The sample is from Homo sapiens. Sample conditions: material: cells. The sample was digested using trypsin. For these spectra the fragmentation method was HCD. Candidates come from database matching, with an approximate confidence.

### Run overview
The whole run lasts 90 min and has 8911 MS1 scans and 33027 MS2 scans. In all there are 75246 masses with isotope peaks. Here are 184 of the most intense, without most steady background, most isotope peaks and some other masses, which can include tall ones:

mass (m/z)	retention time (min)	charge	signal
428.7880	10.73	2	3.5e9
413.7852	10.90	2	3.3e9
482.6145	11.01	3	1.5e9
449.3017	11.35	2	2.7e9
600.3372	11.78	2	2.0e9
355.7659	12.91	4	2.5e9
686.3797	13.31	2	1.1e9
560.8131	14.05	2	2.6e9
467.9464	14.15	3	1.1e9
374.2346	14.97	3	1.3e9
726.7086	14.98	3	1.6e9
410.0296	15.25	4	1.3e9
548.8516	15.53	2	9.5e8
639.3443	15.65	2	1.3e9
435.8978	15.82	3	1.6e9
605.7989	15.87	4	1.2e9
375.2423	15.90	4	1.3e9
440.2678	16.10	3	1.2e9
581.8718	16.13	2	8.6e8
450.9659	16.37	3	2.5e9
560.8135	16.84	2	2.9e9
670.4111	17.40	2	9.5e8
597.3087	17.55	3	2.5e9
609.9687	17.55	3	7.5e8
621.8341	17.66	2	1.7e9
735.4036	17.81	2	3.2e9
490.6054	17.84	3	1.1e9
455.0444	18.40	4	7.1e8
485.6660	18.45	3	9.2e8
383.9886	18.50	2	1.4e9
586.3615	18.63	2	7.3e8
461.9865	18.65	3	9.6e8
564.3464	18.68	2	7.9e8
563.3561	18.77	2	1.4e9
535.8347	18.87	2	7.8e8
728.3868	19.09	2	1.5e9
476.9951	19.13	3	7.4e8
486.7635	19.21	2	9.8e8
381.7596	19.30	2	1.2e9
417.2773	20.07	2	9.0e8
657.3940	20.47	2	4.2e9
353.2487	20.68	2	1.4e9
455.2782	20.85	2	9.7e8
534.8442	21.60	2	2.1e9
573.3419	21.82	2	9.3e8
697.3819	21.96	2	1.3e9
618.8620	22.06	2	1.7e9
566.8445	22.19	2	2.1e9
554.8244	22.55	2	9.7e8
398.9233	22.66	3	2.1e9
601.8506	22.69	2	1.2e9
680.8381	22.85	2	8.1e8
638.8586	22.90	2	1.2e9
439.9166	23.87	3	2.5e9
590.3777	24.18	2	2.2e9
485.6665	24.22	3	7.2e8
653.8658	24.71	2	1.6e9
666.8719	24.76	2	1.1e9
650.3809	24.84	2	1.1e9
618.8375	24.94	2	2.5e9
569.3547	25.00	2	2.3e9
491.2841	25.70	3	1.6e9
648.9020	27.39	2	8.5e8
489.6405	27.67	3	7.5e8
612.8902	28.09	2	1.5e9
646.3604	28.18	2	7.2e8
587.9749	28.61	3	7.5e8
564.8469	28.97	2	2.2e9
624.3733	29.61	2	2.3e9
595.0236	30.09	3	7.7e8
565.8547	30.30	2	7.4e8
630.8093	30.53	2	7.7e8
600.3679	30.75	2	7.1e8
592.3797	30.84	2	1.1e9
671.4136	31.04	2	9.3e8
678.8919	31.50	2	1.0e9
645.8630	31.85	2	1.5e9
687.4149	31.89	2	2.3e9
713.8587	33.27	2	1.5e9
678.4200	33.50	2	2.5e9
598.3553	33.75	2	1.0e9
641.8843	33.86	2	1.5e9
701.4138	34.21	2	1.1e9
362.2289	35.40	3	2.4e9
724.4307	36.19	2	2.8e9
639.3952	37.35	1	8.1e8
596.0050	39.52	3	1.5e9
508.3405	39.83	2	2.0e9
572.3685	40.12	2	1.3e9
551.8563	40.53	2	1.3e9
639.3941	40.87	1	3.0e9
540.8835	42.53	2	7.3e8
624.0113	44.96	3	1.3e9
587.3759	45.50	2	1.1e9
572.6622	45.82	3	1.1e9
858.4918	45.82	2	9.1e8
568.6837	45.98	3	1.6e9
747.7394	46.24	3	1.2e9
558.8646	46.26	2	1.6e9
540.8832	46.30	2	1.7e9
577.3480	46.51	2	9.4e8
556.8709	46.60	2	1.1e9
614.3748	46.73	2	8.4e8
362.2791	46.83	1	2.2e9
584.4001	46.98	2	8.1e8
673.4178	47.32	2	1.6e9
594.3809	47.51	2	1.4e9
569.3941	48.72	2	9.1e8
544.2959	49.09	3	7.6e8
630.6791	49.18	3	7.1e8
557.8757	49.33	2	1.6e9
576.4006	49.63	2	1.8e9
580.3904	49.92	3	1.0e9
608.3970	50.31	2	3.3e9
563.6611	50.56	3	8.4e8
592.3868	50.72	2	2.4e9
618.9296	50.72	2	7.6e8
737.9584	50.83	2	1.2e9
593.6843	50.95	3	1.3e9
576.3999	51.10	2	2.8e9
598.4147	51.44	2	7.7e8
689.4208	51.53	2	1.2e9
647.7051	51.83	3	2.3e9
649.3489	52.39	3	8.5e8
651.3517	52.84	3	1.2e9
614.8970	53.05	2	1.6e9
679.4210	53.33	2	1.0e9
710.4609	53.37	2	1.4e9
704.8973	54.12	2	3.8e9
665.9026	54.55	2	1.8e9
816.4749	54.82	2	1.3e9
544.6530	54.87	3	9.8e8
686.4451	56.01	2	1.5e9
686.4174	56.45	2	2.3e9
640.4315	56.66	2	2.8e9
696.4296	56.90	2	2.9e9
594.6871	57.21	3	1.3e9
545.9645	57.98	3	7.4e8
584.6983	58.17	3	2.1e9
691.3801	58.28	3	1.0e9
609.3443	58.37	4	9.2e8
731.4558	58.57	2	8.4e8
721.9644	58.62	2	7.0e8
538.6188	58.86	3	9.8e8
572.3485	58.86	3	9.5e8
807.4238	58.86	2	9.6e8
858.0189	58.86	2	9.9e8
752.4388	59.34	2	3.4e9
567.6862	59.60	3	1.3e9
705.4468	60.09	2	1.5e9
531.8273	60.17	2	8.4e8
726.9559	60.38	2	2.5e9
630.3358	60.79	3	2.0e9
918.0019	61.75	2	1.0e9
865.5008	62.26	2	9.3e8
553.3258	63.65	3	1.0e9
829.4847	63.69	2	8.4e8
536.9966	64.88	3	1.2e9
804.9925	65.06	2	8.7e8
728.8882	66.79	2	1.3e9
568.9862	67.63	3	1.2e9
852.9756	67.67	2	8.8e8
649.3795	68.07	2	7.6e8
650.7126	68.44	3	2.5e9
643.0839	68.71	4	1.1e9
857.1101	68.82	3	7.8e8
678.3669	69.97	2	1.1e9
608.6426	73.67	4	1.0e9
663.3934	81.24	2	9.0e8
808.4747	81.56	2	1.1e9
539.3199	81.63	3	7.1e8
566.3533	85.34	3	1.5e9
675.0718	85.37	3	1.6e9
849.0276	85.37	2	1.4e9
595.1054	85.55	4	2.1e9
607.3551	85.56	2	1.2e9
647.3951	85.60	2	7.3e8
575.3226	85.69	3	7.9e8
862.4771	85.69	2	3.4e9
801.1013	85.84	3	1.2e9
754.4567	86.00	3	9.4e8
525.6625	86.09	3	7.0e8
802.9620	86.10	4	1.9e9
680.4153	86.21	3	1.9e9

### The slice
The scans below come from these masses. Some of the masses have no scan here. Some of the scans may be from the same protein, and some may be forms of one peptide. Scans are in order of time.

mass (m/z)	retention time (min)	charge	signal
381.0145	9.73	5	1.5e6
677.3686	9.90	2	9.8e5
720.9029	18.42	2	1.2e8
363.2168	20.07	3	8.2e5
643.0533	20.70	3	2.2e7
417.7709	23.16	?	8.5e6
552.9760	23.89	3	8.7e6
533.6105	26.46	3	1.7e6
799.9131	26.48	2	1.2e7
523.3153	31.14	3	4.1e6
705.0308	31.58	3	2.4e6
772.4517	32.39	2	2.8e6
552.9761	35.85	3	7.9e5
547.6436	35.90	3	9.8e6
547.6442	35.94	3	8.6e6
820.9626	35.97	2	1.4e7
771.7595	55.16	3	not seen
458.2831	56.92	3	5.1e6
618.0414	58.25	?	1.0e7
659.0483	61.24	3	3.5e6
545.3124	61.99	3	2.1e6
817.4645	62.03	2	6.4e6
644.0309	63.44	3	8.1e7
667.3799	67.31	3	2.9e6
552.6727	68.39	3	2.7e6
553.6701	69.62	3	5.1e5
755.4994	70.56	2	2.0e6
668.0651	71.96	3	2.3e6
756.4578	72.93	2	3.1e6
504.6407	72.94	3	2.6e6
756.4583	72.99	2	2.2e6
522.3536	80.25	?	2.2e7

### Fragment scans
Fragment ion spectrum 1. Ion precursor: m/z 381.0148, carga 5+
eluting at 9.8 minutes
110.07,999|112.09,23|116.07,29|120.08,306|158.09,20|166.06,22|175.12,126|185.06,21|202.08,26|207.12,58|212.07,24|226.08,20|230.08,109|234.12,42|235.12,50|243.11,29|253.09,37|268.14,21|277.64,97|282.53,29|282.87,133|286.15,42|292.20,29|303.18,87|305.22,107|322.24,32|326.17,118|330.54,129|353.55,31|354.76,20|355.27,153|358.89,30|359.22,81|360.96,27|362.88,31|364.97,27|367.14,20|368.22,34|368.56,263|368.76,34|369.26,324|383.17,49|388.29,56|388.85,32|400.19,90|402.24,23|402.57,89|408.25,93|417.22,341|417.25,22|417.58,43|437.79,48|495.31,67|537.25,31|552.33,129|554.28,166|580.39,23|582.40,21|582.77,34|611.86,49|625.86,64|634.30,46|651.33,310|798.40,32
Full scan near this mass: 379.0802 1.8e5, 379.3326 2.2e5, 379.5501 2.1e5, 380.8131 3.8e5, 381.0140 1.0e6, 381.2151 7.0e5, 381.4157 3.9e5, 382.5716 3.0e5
Identified fragments:
175.12: y1
303.18: y2
417.22: y3
554.28: y4
277.64: y4 2+
651.33: y5
326.17: y5 2+
798.40: y6
582.77: y9 2+
388.85: y9 3+
369.26: b1 2+
437.79: b2 2+
292.20: b2 3+
495.31: b3 2+
330.54: b3 3+
552.33: b4 2+
368.56: b4 3+
625.86: b5 2+
417.58: b5 3+
158.09: y1-NH3
286.15: y2-NH3
400.19: y3-NH3
537.25: y4-NH3
634.30: y5-NH3
202.08: internal-DN-CO
207.12: internal-PH-CO
230.08: internal-DN
235.12: internal-PH
243.11: internal-NQ
253.09: internal-HD
367.14: internal-HDN
110.07: Imm-H
112.09: Imm-R-NH3
120.08: Imm-F
305.22: intact tag
Peptide: [TMTpro]-K[TMTpro]HDNFPHNQR (0.99)

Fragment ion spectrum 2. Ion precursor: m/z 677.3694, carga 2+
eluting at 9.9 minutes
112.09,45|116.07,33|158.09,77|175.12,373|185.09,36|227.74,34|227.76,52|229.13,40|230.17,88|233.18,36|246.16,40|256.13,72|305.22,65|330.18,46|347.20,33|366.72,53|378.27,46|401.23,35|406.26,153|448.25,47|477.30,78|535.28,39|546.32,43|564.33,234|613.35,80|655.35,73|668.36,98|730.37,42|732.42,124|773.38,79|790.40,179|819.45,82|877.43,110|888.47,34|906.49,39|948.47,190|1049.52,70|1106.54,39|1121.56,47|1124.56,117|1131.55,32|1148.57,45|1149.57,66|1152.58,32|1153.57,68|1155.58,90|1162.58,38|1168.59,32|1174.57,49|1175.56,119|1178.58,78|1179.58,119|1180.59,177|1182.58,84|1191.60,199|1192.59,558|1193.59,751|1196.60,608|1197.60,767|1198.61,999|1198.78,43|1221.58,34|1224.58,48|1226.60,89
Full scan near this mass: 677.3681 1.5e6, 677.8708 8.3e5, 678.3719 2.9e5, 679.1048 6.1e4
Identified fragments:
175.12: y1
246.16: y2
347.20: y3
448.25: y4
535.28: y5
790.40: y8
877.43: y9
948.47: y10
406.26: b1
477.30: b2
564.33: b3
732.42: b5
819.45: b6
906.49: b7
158.09: y1-NH3
229.13: y2-NH3
330.18: y3-NH3
773.38: y8-NH3
546.32: b3-H2O
888.47: b7-H2O
378.27: a1
668.36: parent-H2O 2+
256.13: internal-ASP
112.09: Imm-R-NH3
305.22: intact tag
Peptide: [TMTpro]-TASPASSTTAR (0.99)

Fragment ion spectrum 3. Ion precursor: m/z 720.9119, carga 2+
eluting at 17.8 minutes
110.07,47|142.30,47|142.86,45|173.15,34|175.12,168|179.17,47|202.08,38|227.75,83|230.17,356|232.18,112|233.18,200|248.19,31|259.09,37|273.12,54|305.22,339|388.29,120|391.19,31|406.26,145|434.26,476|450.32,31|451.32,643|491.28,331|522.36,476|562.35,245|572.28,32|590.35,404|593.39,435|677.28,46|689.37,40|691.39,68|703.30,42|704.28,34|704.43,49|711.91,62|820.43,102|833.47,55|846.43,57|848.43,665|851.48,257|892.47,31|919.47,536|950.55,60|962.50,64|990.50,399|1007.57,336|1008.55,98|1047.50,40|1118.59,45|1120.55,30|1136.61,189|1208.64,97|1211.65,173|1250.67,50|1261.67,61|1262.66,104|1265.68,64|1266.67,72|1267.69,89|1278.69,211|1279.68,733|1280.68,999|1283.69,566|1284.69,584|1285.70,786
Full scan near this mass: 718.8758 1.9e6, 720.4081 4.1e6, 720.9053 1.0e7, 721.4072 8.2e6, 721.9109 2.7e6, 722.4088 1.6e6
Identified fragments:
451.32: y1
522.36: y2
593.39: y3
851.48: y5
950.55: y6
1007.57: y7
434.26: b1
491.28: b2
590.35: b3
848.43: b5
919.47: b6
990.50: b7
704.43: y4-H2O
833.47: y5-H2O
406.26: a1
562.35: a3
820.43: a5
711.91: parent-H2O 2+
259.09: internal-EE
305.22: intact tag
Peptide: [TMTpro]-EGVEEAAK[TMTpro] (0.99)

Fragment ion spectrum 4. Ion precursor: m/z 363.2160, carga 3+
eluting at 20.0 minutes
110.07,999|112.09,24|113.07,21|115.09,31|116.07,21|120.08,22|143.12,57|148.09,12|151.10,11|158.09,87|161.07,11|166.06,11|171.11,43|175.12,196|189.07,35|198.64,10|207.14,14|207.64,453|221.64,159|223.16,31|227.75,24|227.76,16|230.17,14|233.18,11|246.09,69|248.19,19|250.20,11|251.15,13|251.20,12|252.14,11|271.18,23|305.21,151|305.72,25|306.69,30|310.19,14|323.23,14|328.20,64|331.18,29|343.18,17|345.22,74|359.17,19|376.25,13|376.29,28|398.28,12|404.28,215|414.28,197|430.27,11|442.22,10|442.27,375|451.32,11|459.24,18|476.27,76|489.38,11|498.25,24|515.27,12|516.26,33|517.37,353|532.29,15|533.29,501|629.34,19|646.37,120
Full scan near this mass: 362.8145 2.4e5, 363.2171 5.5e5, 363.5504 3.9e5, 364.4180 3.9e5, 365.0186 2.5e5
Identified fragments:
175.12: y1
345.22: y3
476.27: y4
533.29: y5
646.37: y6
442.27: b1
221.64: b1 2+
306.69: b3 2+
158.09: y1-NH3
271.18: y2-NH3
328.20: y3-NH3
459.24: y4-NH3
516.26: y5-NH3
629.34: y6-NH3
414.28: a1
143.12: internal-IG-CO
161.07: internal-GM-CO
171.11: internal-IG
189.07: internal-GM
246.09: internal-GMG
359.17: internal-IGMG
110.07: Imm-H
112.09: Imm-R-NH3
305.21: intact tag
Peptide: [TMTpro]-HIGMGLR (0.98)

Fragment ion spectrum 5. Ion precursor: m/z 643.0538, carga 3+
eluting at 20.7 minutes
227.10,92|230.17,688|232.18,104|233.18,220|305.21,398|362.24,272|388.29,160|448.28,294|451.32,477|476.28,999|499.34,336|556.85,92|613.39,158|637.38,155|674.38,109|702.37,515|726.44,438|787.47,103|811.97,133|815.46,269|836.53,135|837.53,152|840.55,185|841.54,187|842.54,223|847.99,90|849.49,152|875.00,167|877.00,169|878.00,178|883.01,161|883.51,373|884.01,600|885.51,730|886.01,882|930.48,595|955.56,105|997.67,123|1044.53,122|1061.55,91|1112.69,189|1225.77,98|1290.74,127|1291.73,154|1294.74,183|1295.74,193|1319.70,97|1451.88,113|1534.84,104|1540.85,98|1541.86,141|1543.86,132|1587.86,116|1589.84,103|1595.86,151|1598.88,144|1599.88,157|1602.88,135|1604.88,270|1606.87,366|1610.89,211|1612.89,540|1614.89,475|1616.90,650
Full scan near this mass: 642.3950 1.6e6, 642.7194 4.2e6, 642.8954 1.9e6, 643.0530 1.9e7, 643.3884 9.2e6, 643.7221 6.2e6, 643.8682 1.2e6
Identified fragments:
451.32: y1
997.67: y3
499.34: y3 2+
1112.69: y4
556.85: y4 2+
1225.77: y5
613.39: y5 2+
1451.88: y7
726.44: y7 2+
362.24: b1
476.28: b2
702.37: b4
815.46: b5
930.48: b6
1044.53: b7
448.28: a2
674.38: a4
787.47: a5
637.38: parent-NH3 3+
305.21: intact tag
Peptide: [TMTpro]-GNPEIDNK[TMTpro]K[TMTpro] (0.99)

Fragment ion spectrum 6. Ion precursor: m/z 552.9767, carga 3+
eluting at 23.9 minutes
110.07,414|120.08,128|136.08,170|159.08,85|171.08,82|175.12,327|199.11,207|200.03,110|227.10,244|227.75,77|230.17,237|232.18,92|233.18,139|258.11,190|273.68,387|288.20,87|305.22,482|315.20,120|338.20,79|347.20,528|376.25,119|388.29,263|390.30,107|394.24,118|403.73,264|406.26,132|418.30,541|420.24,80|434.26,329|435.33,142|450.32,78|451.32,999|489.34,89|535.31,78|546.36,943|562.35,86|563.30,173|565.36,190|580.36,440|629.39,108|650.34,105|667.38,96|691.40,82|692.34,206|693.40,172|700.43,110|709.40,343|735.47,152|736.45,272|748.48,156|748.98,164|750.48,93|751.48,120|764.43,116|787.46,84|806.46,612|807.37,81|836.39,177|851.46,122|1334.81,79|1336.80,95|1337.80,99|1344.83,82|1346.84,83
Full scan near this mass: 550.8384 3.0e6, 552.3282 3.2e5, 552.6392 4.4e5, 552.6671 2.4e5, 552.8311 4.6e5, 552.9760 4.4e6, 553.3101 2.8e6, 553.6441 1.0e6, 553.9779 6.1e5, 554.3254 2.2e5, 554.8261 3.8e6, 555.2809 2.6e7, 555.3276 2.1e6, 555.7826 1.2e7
Identified fragments:
451.32: y1
580.36: y2
709.40: y3
806.46: y4
403.73: y4 2+
418.30: b1
546.36: b2
693.40: b3
764.43: b4
851.46: b5
562.35: y2-H2O
691.40: y3-H2O
629.39: b3-CH4SO
700.43: b4-CH4SO
787.46: b5-CH4SO
390.30: a1
305.22: intact tag
Peptide: [TMTpro]-LQM[Oxidation]ASPEEK[TMTpro] (0.99)

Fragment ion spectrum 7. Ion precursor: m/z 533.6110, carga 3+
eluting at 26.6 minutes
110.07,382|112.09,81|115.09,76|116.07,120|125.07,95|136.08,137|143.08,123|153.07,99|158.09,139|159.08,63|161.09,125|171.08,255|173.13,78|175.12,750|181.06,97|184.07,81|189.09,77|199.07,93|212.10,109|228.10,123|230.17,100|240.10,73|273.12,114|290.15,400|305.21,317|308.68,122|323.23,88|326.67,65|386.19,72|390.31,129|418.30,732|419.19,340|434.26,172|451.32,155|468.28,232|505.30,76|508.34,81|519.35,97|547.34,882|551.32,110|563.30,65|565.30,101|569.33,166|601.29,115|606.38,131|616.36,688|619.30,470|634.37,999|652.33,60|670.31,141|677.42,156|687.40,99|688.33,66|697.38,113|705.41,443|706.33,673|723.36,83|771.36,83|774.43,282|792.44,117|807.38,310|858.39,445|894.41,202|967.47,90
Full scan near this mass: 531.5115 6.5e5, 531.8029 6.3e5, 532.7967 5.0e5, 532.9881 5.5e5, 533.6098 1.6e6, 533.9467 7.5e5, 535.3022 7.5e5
Identified fragments:
175.12: y1
290.15: y2
419.19: y3
619.30: y5
706.33: y6
807.38: y7
894.41: y8
418.30: b1
547.34: b2
634.37: b3
705.41: b4
792.44: b5
158.09: y1-NH3
273.12: y2-NH3
601.29: y5-H2O
688.33: y6-H2O
616.36: b3-H2O
687.40: b4-H2O
774.43: b5-H2O
390.31: a1
519.35: a2
606.38: a3
677.42: a4
159.08: internal-SA
161.09: internal-ST-CO
171.08: internal-ST-H2O
189.09: internal-ST
112.09: Imm-R-NH3
305.21: intact tag
Peptide: [TMTpro]-LESASTSSLEDR (0.99)

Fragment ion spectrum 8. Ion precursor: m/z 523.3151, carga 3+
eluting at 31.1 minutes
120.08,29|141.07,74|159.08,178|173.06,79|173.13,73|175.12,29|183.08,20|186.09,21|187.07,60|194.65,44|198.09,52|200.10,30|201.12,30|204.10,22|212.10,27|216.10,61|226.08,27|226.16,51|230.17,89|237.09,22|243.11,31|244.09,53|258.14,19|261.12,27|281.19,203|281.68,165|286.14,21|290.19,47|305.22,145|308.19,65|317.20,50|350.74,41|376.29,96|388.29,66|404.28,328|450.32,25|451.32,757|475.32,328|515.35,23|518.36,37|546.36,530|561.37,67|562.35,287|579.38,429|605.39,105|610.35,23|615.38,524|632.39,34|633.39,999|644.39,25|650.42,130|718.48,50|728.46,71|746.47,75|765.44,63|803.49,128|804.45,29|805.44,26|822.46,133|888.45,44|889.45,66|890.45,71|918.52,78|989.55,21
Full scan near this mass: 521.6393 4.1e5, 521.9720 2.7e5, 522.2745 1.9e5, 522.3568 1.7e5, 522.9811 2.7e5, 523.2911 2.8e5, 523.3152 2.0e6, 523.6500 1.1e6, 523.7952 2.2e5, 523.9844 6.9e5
Identified fragments:
451.32: y1
226.16: y1 2+
579.38: y2
290.19: y2 2+
650.42: y3
765.44: y4
822.46: y5
404.28: b1
475.32: b2
546.36: b3
633.39: b4
746.47: b5
803.49: b6
918.52: b7
989.55: b8
561.37: y2-H2O
562.35: y2-NH3
281.68: y2-NH3 2+
317.20: y3-NH3 2+
805.44: y5-NH3
615.38: b4-H2O
728.46: b5-H2O
376.29: a1
518.36: a3
605.39: a4
718.48: a5
141.07: internal-AS-H2O
159.08: internal-AS
173.06: internal-GN[Deamidated]
173.13: internal-SI-CO
187.07: internal-N[Deamidated]A
200.10: internal-AQ
201.12: internal-SI
244.09: internal-GN[Deamidated]A
258.14: internal-SIG
286.14: internal-IGN[Deamidated]
305.22: intact tag
Peptide: [TMTpro]-VAASIGN[Deamidated]AQK[TMTpro] (0.99)

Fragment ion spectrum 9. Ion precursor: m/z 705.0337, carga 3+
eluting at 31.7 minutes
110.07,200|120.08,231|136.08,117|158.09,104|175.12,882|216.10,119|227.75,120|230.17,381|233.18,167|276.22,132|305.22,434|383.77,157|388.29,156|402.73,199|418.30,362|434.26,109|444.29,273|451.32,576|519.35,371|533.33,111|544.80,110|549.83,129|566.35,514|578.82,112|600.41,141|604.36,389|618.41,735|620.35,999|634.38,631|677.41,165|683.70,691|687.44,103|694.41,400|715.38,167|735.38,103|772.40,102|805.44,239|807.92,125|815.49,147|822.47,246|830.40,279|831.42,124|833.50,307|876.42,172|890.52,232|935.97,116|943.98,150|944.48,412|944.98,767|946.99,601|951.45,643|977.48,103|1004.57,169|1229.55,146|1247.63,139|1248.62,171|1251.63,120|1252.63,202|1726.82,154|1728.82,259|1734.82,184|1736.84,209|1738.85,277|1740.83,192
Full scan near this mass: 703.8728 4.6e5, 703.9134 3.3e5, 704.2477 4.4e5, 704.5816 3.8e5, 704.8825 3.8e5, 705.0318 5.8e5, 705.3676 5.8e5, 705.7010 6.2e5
Identified fragments:
175.12: y1
620.35: y5
735.38: y6
951.45: y8
1229.55: y10
831.42: y11 2+
158.09: y1-NH3
434.26: b2-NH3 2+
683.70: parent-CH4SO 3+
120.08: Imm-F
136.08: Imm-Y
305.22: intact tag
Peptide: [TMTpro]-M[Oxidation]K[TMTpro]YDESDNAFIR (0.99)

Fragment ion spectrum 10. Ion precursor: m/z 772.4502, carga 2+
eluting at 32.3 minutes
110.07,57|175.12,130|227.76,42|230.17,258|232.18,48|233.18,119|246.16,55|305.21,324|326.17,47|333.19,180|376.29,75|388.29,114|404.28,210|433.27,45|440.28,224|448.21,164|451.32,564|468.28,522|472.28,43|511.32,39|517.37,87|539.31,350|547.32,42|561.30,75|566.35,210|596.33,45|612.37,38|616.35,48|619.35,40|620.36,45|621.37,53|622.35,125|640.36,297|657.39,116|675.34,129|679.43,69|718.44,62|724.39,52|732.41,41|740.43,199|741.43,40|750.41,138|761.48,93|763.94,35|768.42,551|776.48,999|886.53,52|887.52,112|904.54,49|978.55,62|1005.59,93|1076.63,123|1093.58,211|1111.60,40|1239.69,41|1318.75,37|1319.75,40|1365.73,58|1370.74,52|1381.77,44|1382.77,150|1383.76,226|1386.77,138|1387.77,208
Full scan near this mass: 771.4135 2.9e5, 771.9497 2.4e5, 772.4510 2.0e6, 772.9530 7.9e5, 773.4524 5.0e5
Identified fragments:
451.32: y1
566.35: y2
679.43: y3
776.48: y4
904.54: y5
1005.59: y6
1076.63: y7
468.28: b1
539.31: b2
640.36: b3
768.42: b4
978.55: b6
1093.58: b7
886.53: y5-H2O
887.52: y5-NH3
622.35: b3-H2O
750.41: b4-H2O
440.28: a1
511.32: a2
612.37: a3
763.94: parent-NH3 2+
326.17: internal-PLD
305.21: intact tag
Peptide: [TMTpro]-YATQPLDK[TMTpro] (0.99)

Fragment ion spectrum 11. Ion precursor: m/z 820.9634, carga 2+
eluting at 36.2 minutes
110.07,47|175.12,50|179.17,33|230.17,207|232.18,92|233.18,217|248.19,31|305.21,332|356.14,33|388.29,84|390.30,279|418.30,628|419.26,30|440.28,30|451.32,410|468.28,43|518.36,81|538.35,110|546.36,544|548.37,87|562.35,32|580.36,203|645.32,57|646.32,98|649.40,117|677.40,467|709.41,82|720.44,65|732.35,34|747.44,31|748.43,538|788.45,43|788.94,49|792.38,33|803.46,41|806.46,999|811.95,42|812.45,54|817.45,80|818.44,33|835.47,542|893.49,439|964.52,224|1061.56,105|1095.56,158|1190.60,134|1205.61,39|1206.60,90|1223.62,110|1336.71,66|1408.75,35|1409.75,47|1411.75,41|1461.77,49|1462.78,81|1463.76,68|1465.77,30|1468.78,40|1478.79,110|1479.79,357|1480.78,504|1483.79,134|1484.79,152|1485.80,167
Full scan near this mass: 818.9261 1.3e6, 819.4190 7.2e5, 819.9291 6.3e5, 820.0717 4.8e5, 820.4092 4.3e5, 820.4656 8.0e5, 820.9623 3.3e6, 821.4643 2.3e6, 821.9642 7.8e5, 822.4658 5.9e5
Relative to scan 6, the neutral mass is about 16.00 Da lighter. Recurring here: that scan's b1, b2, y1, y2, y3 and y4. Moved by the same mass: scan 6's b3 to 677.40, b4 to 748.43, b5 to 835.47.
Identified fragments:
451.32: y1
580.36: y2
709.41: y3
806.46: y4
893.49: y5
964.52: y6
1095.56: y7
1223.62: y8
418.30: b1
546.36: b2
677.40: b3
748.43: b4
835.47: b5
1061.56: b7
1190.60: b8
562.35: y2-H2O
788.45: y4-H2O
1205.61: y8-H2O
1206.60: y8-NH3
817.45: b5-H2O
818.44: b5-NH3
390.30: a1
518.36: a2
649.40: a3
720.44: a4
811.95: parent-H2O 2+
812.45: parent-NH3 2+
356.14: internal-PEE
305.21: intact tag
Peptide: [TMTpro]-LQMASPEEK[TMTpro] (0.99)

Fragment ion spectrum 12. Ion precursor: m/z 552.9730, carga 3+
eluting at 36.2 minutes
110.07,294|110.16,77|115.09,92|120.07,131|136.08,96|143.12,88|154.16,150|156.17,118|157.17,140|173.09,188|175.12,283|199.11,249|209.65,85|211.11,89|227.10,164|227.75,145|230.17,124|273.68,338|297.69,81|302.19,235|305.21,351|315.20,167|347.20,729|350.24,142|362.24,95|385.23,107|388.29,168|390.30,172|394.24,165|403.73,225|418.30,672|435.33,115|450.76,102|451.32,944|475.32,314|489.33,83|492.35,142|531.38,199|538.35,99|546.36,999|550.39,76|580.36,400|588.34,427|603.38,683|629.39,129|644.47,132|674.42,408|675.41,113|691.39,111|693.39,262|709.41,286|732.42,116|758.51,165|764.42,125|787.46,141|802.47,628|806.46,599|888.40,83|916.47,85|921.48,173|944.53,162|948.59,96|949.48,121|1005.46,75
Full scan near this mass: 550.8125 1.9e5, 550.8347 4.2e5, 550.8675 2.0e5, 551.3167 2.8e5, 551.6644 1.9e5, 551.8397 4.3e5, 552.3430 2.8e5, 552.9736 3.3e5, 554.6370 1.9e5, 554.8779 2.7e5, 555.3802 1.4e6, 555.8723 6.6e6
Same precursor as scan 6, but 12 min later. Shared peaks include scan 6's b1, b2, b3, y1, y2, y3, y4 and y4 2+.
Identified fragments:
451.32: y1
580.36: y2
709.41: y3
806.46: y4
403.73: y4 2+
418.30: b1
546.36: b2
693.39: b3
691.39: y3-H2O
629.39: b3-CH4SO
787.46: b5-CH4SO
390.30: a1
305.21: intact tag
Peptide: [TMTpro]-LQM[Oxidation]ASPEEK[TMTpro] (0.99)

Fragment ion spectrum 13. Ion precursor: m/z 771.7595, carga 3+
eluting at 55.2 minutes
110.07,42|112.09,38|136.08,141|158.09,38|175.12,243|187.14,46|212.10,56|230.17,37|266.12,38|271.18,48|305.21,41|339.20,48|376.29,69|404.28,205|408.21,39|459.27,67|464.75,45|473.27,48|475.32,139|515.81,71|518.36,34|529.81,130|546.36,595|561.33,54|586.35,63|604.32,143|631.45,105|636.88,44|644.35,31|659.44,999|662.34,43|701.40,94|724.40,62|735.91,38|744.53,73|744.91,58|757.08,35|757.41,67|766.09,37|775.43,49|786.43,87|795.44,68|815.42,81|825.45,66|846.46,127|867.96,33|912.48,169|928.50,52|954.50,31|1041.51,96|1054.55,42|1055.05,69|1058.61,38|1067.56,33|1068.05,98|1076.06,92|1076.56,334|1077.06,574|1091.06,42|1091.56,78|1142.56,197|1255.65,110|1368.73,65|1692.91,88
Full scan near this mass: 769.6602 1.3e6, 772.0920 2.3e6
Identified fragments:
175.12: y1
561.33: y5
724.40: y6
825.45: y7
912.48: y8
1041.51: y9
1142.56: y10
1255.65: y11
1368.73: y12
1692.91: y15
473.27: b5 2+
1058.61: b6
529.81: b6 2+
586.35: b7 2+
636.88: b8 2+
701.40: b9 2+
744.91: b10 2+
795.44: b11 2+
158.09: y1-NH3
271.18: y2-NH3
604.32: b2-NH3
815.42: b4-NH3
408.21: b4-NH3 2+
928.50: b5-NH3
464.75: b5-NH3 2+
735.91: b10-H2O 2+
786.43: b11-H2O 2+
867.96: b12-H2O 2+
954.50: b14-NH3 2+
766.09: parent-NH3 3+
112.09: Imm-R-NH3
136.08: Imm-Y
305.21: intact tag
Peptide: [TMTpro]-C[Carbamidomethyl]RPNLLITESTYATTIR (0.99)

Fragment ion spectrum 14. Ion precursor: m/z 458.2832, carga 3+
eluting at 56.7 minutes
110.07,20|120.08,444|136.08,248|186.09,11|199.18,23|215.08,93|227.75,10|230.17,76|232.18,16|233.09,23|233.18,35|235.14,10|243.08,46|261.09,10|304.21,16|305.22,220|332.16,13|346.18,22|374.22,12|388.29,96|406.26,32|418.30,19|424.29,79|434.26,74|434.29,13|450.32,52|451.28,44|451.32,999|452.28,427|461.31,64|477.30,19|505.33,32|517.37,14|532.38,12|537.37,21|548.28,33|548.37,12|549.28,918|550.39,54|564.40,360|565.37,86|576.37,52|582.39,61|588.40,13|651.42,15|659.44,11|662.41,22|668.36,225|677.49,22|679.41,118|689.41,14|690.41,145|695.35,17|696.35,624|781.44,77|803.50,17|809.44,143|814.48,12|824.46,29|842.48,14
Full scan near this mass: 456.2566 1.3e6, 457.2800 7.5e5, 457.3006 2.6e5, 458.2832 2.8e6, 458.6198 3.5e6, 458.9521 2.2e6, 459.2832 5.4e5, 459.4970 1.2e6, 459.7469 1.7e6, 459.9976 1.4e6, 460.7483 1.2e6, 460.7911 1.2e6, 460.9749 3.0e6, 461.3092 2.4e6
Identified fragments: no ion series assigned
Peptide: none found

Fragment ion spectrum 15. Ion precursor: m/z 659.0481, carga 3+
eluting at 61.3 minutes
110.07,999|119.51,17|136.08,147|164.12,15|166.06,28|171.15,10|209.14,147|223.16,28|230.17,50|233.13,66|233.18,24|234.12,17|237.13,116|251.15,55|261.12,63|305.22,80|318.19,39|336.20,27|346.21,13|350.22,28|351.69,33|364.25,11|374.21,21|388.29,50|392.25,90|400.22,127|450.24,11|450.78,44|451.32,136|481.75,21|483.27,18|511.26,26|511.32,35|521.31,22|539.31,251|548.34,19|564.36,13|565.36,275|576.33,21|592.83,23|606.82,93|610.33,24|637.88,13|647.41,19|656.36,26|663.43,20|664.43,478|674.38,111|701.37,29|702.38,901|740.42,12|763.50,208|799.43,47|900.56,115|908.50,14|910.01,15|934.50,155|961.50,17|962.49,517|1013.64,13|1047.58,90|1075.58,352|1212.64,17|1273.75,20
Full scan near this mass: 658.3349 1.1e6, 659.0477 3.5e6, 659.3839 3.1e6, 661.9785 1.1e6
Identified fragments:
451.32: y1
565.36: y2
664.43: y3
763.50: y4
900.56: y5
450.78: y5 2+
1013.64: y6
392.25: b1
539.31: b2
702.38: b3
799.43: b4
962.49: b5
1075.58: b6
1212.64: b7
606.82: b7 2+
656.36: b8 2+
548.34: y2-NH3
647.41: y3-NH3
521.31: b2-H2O
364.25: a1
511.32: a2
674.38: a3
934.50: a5
1047.58: a6
209.14: internal-HV-CO
223.16: internal-IH-CO
233.13: internal-YP-CO
237.13: internal-HV
251.15: internal-IH
261.12: internal-YP
336.20: internal-HVV
350.22: internal-IHV
374.21: internal-PYI
450.24: internal-HVVN
511.26: internal-PYIH
610.33: internal-PYIHV
110.07: Imm-H
136.08: Imm-Y
305.22: intact tag
Peptide: [TMTpro]-SFYPYIHVVNK[TMTpro] (0.99)

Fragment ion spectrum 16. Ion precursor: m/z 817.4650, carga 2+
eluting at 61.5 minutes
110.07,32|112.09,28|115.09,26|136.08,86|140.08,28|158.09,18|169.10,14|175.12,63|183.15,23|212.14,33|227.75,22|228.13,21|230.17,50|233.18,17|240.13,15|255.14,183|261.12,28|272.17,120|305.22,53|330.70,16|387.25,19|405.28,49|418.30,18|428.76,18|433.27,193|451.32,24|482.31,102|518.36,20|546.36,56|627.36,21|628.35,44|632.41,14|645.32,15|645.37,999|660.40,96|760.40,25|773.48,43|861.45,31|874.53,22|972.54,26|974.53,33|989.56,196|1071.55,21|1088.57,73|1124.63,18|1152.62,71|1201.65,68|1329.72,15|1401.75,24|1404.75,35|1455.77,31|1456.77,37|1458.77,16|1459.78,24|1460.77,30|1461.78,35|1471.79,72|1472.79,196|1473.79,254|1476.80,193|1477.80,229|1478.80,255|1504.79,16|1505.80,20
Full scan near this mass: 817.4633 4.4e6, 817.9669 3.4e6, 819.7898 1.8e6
Identified fragments:
175.12: y1
272.17: y2
482.31: y4
645.37: y5
760.40: y6
861.45: y7
974.53: y8
1088.57: y9
1201.65: y10
433.27: b1
546.36: b2
660.40: b3
773.48: b4
874.53: b5
989.56: b6
1152.62: b7
158.09: y1-NH3
255.14: y2-NH3
628.35: y5-NH3
1071.55: y9-NH3
972.54: b6-NH3
405.28: a1
518.36: a2
632.41: a3
1124.63: a7
228.13: internal-IN
261.12: internal-YP
112.09: Imm-R-NH3
136.08: Imm-Y
305.22: intact tag
Peptide: [TMTpro]-QINLTDYPIPR (0.99)

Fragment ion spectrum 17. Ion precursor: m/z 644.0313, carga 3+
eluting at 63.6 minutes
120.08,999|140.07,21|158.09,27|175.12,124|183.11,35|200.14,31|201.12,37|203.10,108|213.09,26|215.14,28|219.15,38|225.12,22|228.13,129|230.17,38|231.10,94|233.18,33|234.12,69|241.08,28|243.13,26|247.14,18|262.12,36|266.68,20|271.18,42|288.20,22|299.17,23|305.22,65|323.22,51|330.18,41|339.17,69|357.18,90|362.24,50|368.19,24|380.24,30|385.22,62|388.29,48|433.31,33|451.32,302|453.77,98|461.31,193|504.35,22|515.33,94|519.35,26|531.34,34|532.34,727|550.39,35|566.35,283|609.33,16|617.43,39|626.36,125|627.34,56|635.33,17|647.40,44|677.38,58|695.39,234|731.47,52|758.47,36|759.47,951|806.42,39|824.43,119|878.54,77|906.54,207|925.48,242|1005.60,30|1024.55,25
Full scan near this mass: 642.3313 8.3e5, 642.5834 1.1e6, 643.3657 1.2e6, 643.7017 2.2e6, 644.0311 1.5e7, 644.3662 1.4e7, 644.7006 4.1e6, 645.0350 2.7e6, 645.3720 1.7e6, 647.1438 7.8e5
Identified fragments:
451.32: y1
566.35: y2
695.39: y3
824.43: y4
925.48: y5
1024.55: y6
362.24: b1
461.31: b2
532.34: b3
759.47: b5
906.54: b6
1005.60: b7
677.38: y3-H2O
806.42: y4-H2O
433.31: a2
504.35: a3
731.47: a5
878.54: a6
183.11: internal-VT-H2O
200.14: internal-IN-CO
201.12: internal-VT
203.10: internal-TE-CO
213.09: internal-TE-H2O
219.15: internal-FV-CO
228.13: internal-IN
231.10: internal-TE
234.12: internal-NF-CO
247.14: internal-FV
262.12: internal-NF
299.17: internal-AIN
120.08: Imm-F
305.22: intact tag
Peptide: [TMTpro]-GVAINFVTEEDK[TMTpro] (0.99)

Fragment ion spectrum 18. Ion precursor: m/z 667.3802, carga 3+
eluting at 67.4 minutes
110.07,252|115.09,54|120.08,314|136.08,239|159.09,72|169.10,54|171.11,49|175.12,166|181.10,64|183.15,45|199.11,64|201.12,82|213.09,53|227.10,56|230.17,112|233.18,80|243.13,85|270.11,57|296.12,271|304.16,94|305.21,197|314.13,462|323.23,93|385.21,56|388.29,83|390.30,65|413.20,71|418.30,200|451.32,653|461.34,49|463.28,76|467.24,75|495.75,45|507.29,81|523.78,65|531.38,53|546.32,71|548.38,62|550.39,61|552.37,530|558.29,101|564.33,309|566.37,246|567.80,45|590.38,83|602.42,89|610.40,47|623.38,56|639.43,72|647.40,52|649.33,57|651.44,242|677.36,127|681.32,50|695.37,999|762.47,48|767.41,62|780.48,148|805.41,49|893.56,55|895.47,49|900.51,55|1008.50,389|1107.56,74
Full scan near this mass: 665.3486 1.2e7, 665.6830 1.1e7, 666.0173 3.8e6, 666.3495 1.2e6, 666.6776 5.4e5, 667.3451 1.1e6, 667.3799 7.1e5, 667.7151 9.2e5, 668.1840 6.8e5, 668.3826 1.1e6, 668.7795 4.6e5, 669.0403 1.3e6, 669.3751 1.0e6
Identified fragments:
451.32: y1
552.37: y2
651.44: y3
780.48: y4
893.56: y5
463.28: b2
564.33: b3
695.37: b4
1008.50: b7
1107.56: b8
762.47: y4-H2O
546.32: b3-H2O
677.36: b4-H2O
171.11: internal-PT-CO
181.10: internal-PT-H2O
199.11: internal-PT
201.12: internal-VT
243.13: internal-LE
296.12: internal-PTD-H2O
314.13: internal-PTD
413.20: internal-PTDV
305.21: intact tag
Peptide: [TMTpro]-SATMPTDVLEVTK[TMTpro] (0.99)

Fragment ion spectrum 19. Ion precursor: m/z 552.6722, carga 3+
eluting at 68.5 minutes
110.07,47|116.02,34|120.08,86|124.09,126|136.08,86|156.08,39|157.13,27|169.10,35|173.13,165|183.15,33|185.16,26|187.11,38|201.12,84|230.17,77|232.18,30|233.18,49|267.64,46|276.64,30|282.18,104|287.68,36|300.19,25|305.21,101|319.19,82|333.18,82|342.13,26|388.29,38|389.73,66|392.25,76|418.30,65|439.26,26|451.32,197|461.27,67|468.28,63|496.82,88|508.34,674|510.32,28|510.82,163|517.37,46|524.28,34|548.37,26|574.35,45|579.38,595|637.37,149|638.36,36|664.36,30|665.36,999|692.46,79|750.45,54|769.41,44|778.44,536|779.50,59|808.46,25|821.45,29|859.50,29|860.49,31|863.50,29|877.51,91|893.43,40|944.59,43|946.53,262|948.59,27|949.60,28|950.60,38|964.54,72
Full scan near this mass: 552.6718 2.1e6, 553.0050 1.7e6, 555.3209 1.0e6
Identified fragments:
451.32: y1
508.34: y2
579.38: y3
692.46: y4
779.50: y5
392.25: b1
665.36: b3
778.44: b4
877.51: b5
964.54: b6
859.50: b5-H2O
946.53: b6-H2O
524.28: a2
637.37: a3
750.45: a4
169.10: internal-VS-H2O
173.13: internal-SI-CO
187.11: internal-VS
201.12: internal-SI
282.18: internal-LVS-H2O
300.19: internal-LVS
305.21: intact tag
Peptide: [TMTpro]-SC[Carbamidomethyl]ILVSIAGK[TMTpro] (0.99)

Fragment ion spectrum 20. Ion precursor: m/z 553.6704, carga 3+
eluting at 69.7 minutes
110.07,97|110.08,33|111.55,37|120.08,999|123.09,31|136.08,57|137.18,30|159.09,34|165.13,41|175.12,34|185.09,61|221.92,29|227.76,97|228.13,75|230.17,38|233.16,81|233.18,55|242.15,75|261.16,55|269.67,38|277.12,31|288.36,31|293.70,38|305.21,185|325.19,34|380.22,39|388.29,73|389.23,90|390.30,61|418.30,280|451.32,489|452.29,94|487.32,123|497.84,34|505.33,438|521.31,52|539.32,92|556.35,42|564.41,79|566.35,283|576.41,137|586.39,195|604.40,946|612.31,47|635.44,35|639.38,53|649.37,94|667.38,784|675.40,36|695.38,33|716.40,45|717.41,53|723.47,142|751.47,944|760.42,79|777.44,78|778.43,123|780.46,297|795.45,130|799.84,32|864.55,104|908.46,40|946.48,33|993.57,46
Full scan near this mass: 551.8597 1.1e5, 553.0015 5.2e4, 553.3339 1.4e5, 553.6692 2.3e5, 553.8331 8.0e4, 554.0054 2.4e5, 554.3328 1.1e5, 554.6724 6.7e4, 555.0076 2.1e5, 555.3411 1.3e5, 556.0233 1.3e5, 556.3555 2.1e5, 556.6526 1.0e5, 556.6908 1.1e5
Identified fragments:
451.32: y1
566.35: y2
795.45: y4
418.30: b1
505.33: b2
604.40: b3
751.47: b4
864.55: b5
777.44: y4-H2O
778.43: y4-NH3
389.23: y4-H2O 2+
487.32: b2-H2O
586.39: b3-H2O
390.30: a1
576.41: a3
723.47: a4
233.16: internal-FI-CO
242.15: internal-IQ
261.16: internal-FI
120.08: Imm-F
305.21: intact tag
Peptide: [TMTpro]-ISVFIQTDK[TMTpro] (0.99)

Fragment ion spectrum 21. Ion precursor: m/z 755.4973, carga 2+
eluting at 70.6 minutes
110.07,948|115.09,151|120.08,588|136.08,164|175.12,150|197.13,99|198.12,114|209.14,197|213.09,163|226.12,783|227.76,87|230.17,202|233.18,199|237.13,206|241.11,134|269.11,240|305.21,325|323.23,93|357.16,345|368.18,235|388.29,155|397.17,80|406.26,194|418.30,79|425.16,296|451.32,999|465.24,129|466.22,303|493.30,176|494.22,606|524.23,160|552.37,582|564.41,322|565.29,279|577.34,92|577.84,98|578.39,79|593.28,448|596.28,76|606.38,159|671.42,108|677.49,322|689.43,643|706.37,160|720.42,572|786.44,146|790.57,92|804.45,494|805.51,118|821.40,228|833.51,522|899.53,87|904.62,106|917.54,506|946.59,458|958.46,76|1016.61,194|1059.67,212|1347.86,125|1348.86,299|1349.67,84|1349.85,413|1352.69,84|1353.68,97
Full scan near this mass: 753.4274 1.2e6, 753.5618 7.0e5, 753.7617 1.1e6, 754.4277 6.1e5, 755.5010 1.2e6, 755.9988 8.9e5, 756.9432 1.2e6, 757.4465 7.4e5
Identified fragments:
451.32: y1
564.41: y2
677.49: y3
790.57: y4
904.62: y5
406.26: b1
493.30: b2
606.38: b3
720.42: b4
833.51: b5
946.59: b6
1059.67: b7
578.39: a3
805.51: a5
305.21: intact tag
Peptide: [TMTpro]-TSLNILIK[TMTpro] (0.99)

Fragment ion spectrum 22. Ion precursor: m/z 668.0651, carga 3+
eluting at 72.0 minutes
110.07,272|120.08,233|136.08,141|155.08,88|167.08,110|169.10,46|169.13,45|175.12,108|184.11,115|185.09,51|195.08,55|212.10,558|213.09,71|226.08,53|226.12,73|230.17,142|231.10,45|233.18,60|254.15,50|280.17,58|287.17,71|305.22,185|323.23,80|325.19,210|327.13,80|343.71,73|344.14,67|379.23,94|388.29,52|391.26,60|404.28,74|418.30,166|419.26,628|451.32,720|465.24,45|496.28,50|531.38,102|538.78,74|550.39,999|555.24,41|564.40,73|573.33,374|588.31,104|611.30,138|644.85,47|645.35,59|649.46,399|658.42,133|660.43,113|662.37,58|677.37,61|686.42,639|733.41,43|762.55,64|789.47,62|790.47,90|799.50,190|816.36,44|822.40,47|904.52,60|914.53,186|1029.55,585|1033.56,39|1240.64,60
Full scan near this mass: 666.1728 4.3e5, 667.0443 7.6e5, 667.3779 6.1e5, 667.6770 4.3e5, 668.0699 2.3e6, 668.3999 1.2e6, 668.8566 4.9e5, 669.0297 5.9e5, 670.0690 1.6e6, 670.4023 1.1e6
Identified fragments:
451.32: y1
550.39: y2
649.46: y3
762.55: y4
419.26: b1
573.33: b3
686.42: b4
799.50: b5
914.53: b6
1029.55: b7
1240.64: b9
391.26: a1
658.42: a4
155.08: internal-PG
184.11: internal-PN-CO
185.09: internal-DP-CO
212.10: internal-PN
213.09: internal-DP
325.19: internal-PNL
327.13: internal-DPN
344.14: internal-LDD
496.28: internal-PGLLD
611.30: internal-PGLLDD
305.22: intact tag
Peptide: [TMTpro]-NPGLLDDPNLVVK[TMTpro] (0.99)

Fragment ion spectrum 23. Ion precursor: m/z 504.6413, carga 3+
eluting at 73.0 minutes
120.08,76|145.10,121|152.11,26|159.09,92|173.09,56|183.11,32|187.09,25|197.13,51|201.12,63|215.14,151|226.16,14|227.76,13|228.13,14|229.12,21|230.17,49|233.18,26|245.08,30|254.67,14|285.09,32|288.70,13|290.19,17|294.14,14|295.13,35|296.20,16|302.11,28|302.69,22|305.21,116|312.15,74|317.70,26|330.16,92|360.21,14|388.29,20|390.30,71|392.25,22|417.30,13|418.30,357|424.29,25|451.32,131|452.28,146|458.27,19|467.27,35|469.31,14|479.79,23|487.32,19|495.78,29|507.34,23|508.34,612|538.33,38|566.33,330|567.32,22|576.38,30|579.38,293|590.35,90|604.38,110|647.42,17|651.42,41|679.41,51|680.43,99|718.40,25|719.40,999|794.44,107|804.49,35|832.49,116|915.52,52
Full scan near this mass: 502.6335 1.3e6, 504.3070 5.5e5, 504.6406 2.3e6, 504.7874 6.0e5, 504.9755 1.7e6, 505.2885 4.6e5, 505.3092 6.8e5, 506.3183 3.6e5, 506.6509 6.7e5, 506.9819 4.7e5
Identified fragments:
451.32: y1
226.16: y1 2+
508.34: y2
254.67: y2 2+
579.38: y3
290.19: y3 2+
680.43: y4
418.30: b1
604.38: b2
719.40: b3
832.49: b4
915.52: b5-H2O
390.30: a1
576.38: a2
804.49: a4
145.10: internal-TA-CO
173.09: internal-TA
197.13: internal-LT-H2O
201.12: internal-DL-CO
215.14: internal-LT
229.12: internal-DL
302.11: internal-WD
312.15: internal-DLT-H2O
330.16: internal-DLT
159.09: Imm-W
305.21: intact tag
Peptide: [TMTpro]-LWDLTAGK[TMTpro] (0.99)

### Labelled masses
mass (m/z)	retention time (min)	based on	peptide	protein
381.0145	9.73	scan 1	[TMTpro]-K[TMTpro]HDNFPHNQR	TSNAX
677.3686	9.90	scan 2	[TMTpro]-TASPASSTTAR	PDLIM1
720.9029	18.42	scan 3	[TMTpro]-EGVEEAAK[TMTpro]	TIMM44
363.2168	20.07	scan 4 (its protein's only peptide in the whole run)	[TMTpro]-HIGMGLR	GBA2 (rests on one peptide)
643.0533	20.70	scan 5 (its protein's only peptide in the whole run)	[TMTpro]-GNPEIDNK[TMTpro]K[TMTpro]	RNASEH2B (rests on one peptide)
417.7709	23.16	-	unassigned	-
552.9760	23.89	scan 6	[TMTpro]-LQM[Oxidation]ASPEEK[TMTpro]	PCID2
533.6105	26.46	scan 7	[TMTpro]-LESASTSSLEDR	CWC25
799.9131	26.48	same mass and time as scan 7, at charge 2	[TMTpro]-LESASTSSLEDR	CWC25
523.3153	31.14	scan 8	[TMTpro]-VAASIGN[Deamidated]AQK[TMTpro]	PDLIM1
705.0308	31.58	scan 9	[TMTpro]-M[Oxidation]K[TMTpro]YDESDNAFIR	TIMM44
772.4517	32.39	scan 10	[TMTpro]-YATQPLDK[TMTpro]	TCF20
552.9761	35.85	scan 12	[TMTpro]-LQM[Oxidation]ASPEEK[TMTpro]	PCID2
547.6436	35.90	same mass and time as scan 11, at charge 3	[TMTpro]-LQMASPEEK[TMTpro]	PCID2
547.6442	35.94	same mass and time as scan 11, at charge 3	[TMTpro]-LQMASPEEK[TMTpro]	PCID2
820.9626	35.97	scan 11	[TMTpro]-LQMASPEEK[TMTpro]	PCID2
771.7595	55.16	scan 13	[TMTpro]-C[Carbamidomethyl]RPNLLITESTYATTIR	INTS11
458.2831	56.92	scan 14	unassigned	-
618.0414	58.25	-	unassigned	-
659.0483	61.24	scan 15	[TMTpro]-SFYPYIHVVNK[TMTpro]	TCF20
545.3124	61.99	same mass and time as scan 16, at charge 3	[TMTpro]-QINLTDYPIPR	TCF20
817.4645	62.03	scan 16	[TMTpro]-QINLTDYPIPR	TCF20
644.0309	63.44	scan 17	[TMTpro]-GVAINFVTEEDK[TMTpro]	EIF4A2
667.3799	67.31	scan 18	[TMTpro]-SATMPTDVLEVTK[TMTpro]	EIF4A2
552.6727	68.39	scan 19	[TMTpro]-SC[Carbamidomethyl]ILVSIAGK[TMTpro]	INTS11
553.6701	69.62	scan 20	[TMTpro]-ISVFIQTDK[TMTpro]	CD109
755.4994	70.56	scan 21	[TMTpro]-TSLNILIK[TMTpro]	CD109
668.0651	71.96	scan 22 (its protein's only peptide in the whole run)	[TMTpro]-NPGLLDDPNLVVK[TMTpro]	LPIN3 (rests on one peptide)
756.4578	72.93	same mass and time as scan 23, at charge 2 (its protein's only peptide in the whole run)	[TMTpro]-LWDLTAGK[TMTpro]	KATNB1 (rests on one peptide)
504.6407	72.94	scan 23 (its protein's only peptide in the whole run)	[TMTpro]-LWDLTAGK[TMTpro]	KATNB1 (rests on one peptide)
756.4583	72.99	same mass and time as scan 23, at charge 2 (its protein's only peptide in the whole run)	[TMTpro]-LWDLTAGK[TMTpro]	KATNB1 (rests on one peptide)
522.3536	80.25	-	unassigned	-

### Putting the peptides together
- Scans 2 and 8: 2 peptides of PDZ and LIM domain protein 1 (PDLIM1, O00151). These scans cover residues 128-138 and 247-256 of its 329 residues.
- Scans 3 and 9: 2 peptides of Mitochondrial import inner membrane translocase subunit TIM44 (TIMM44, O43615). These scans cover residues 147-154 and 263-274 of its 452 residues.
- Scans 10, 15 and 16: 3 peptides of Transcription factor 20 (TCF20, Q9UGU0). These scans cover residues 833-843, 1616-1623 and 1630-1640 of its 1960 residues.
- Scans 13 and 19: 2 peptides of Integrator complex subunit 11 (INTS11, Q5TA45). These scans cover residues 18-27 and 195-211 of its 600 residues.
- Scans 17 and 18: 2 peptides of Eukaryotic initiation factor 4A-II (EIF4A2, Q14240). These scans cover residues 214-226 and 371-382 of its 407 residues.
- Scans 20 and 21: 2 peptides of CD109 antigen (CD109, Q6YHK3). These scans cover residues 129-137 and 162-169 of its 1445 residues.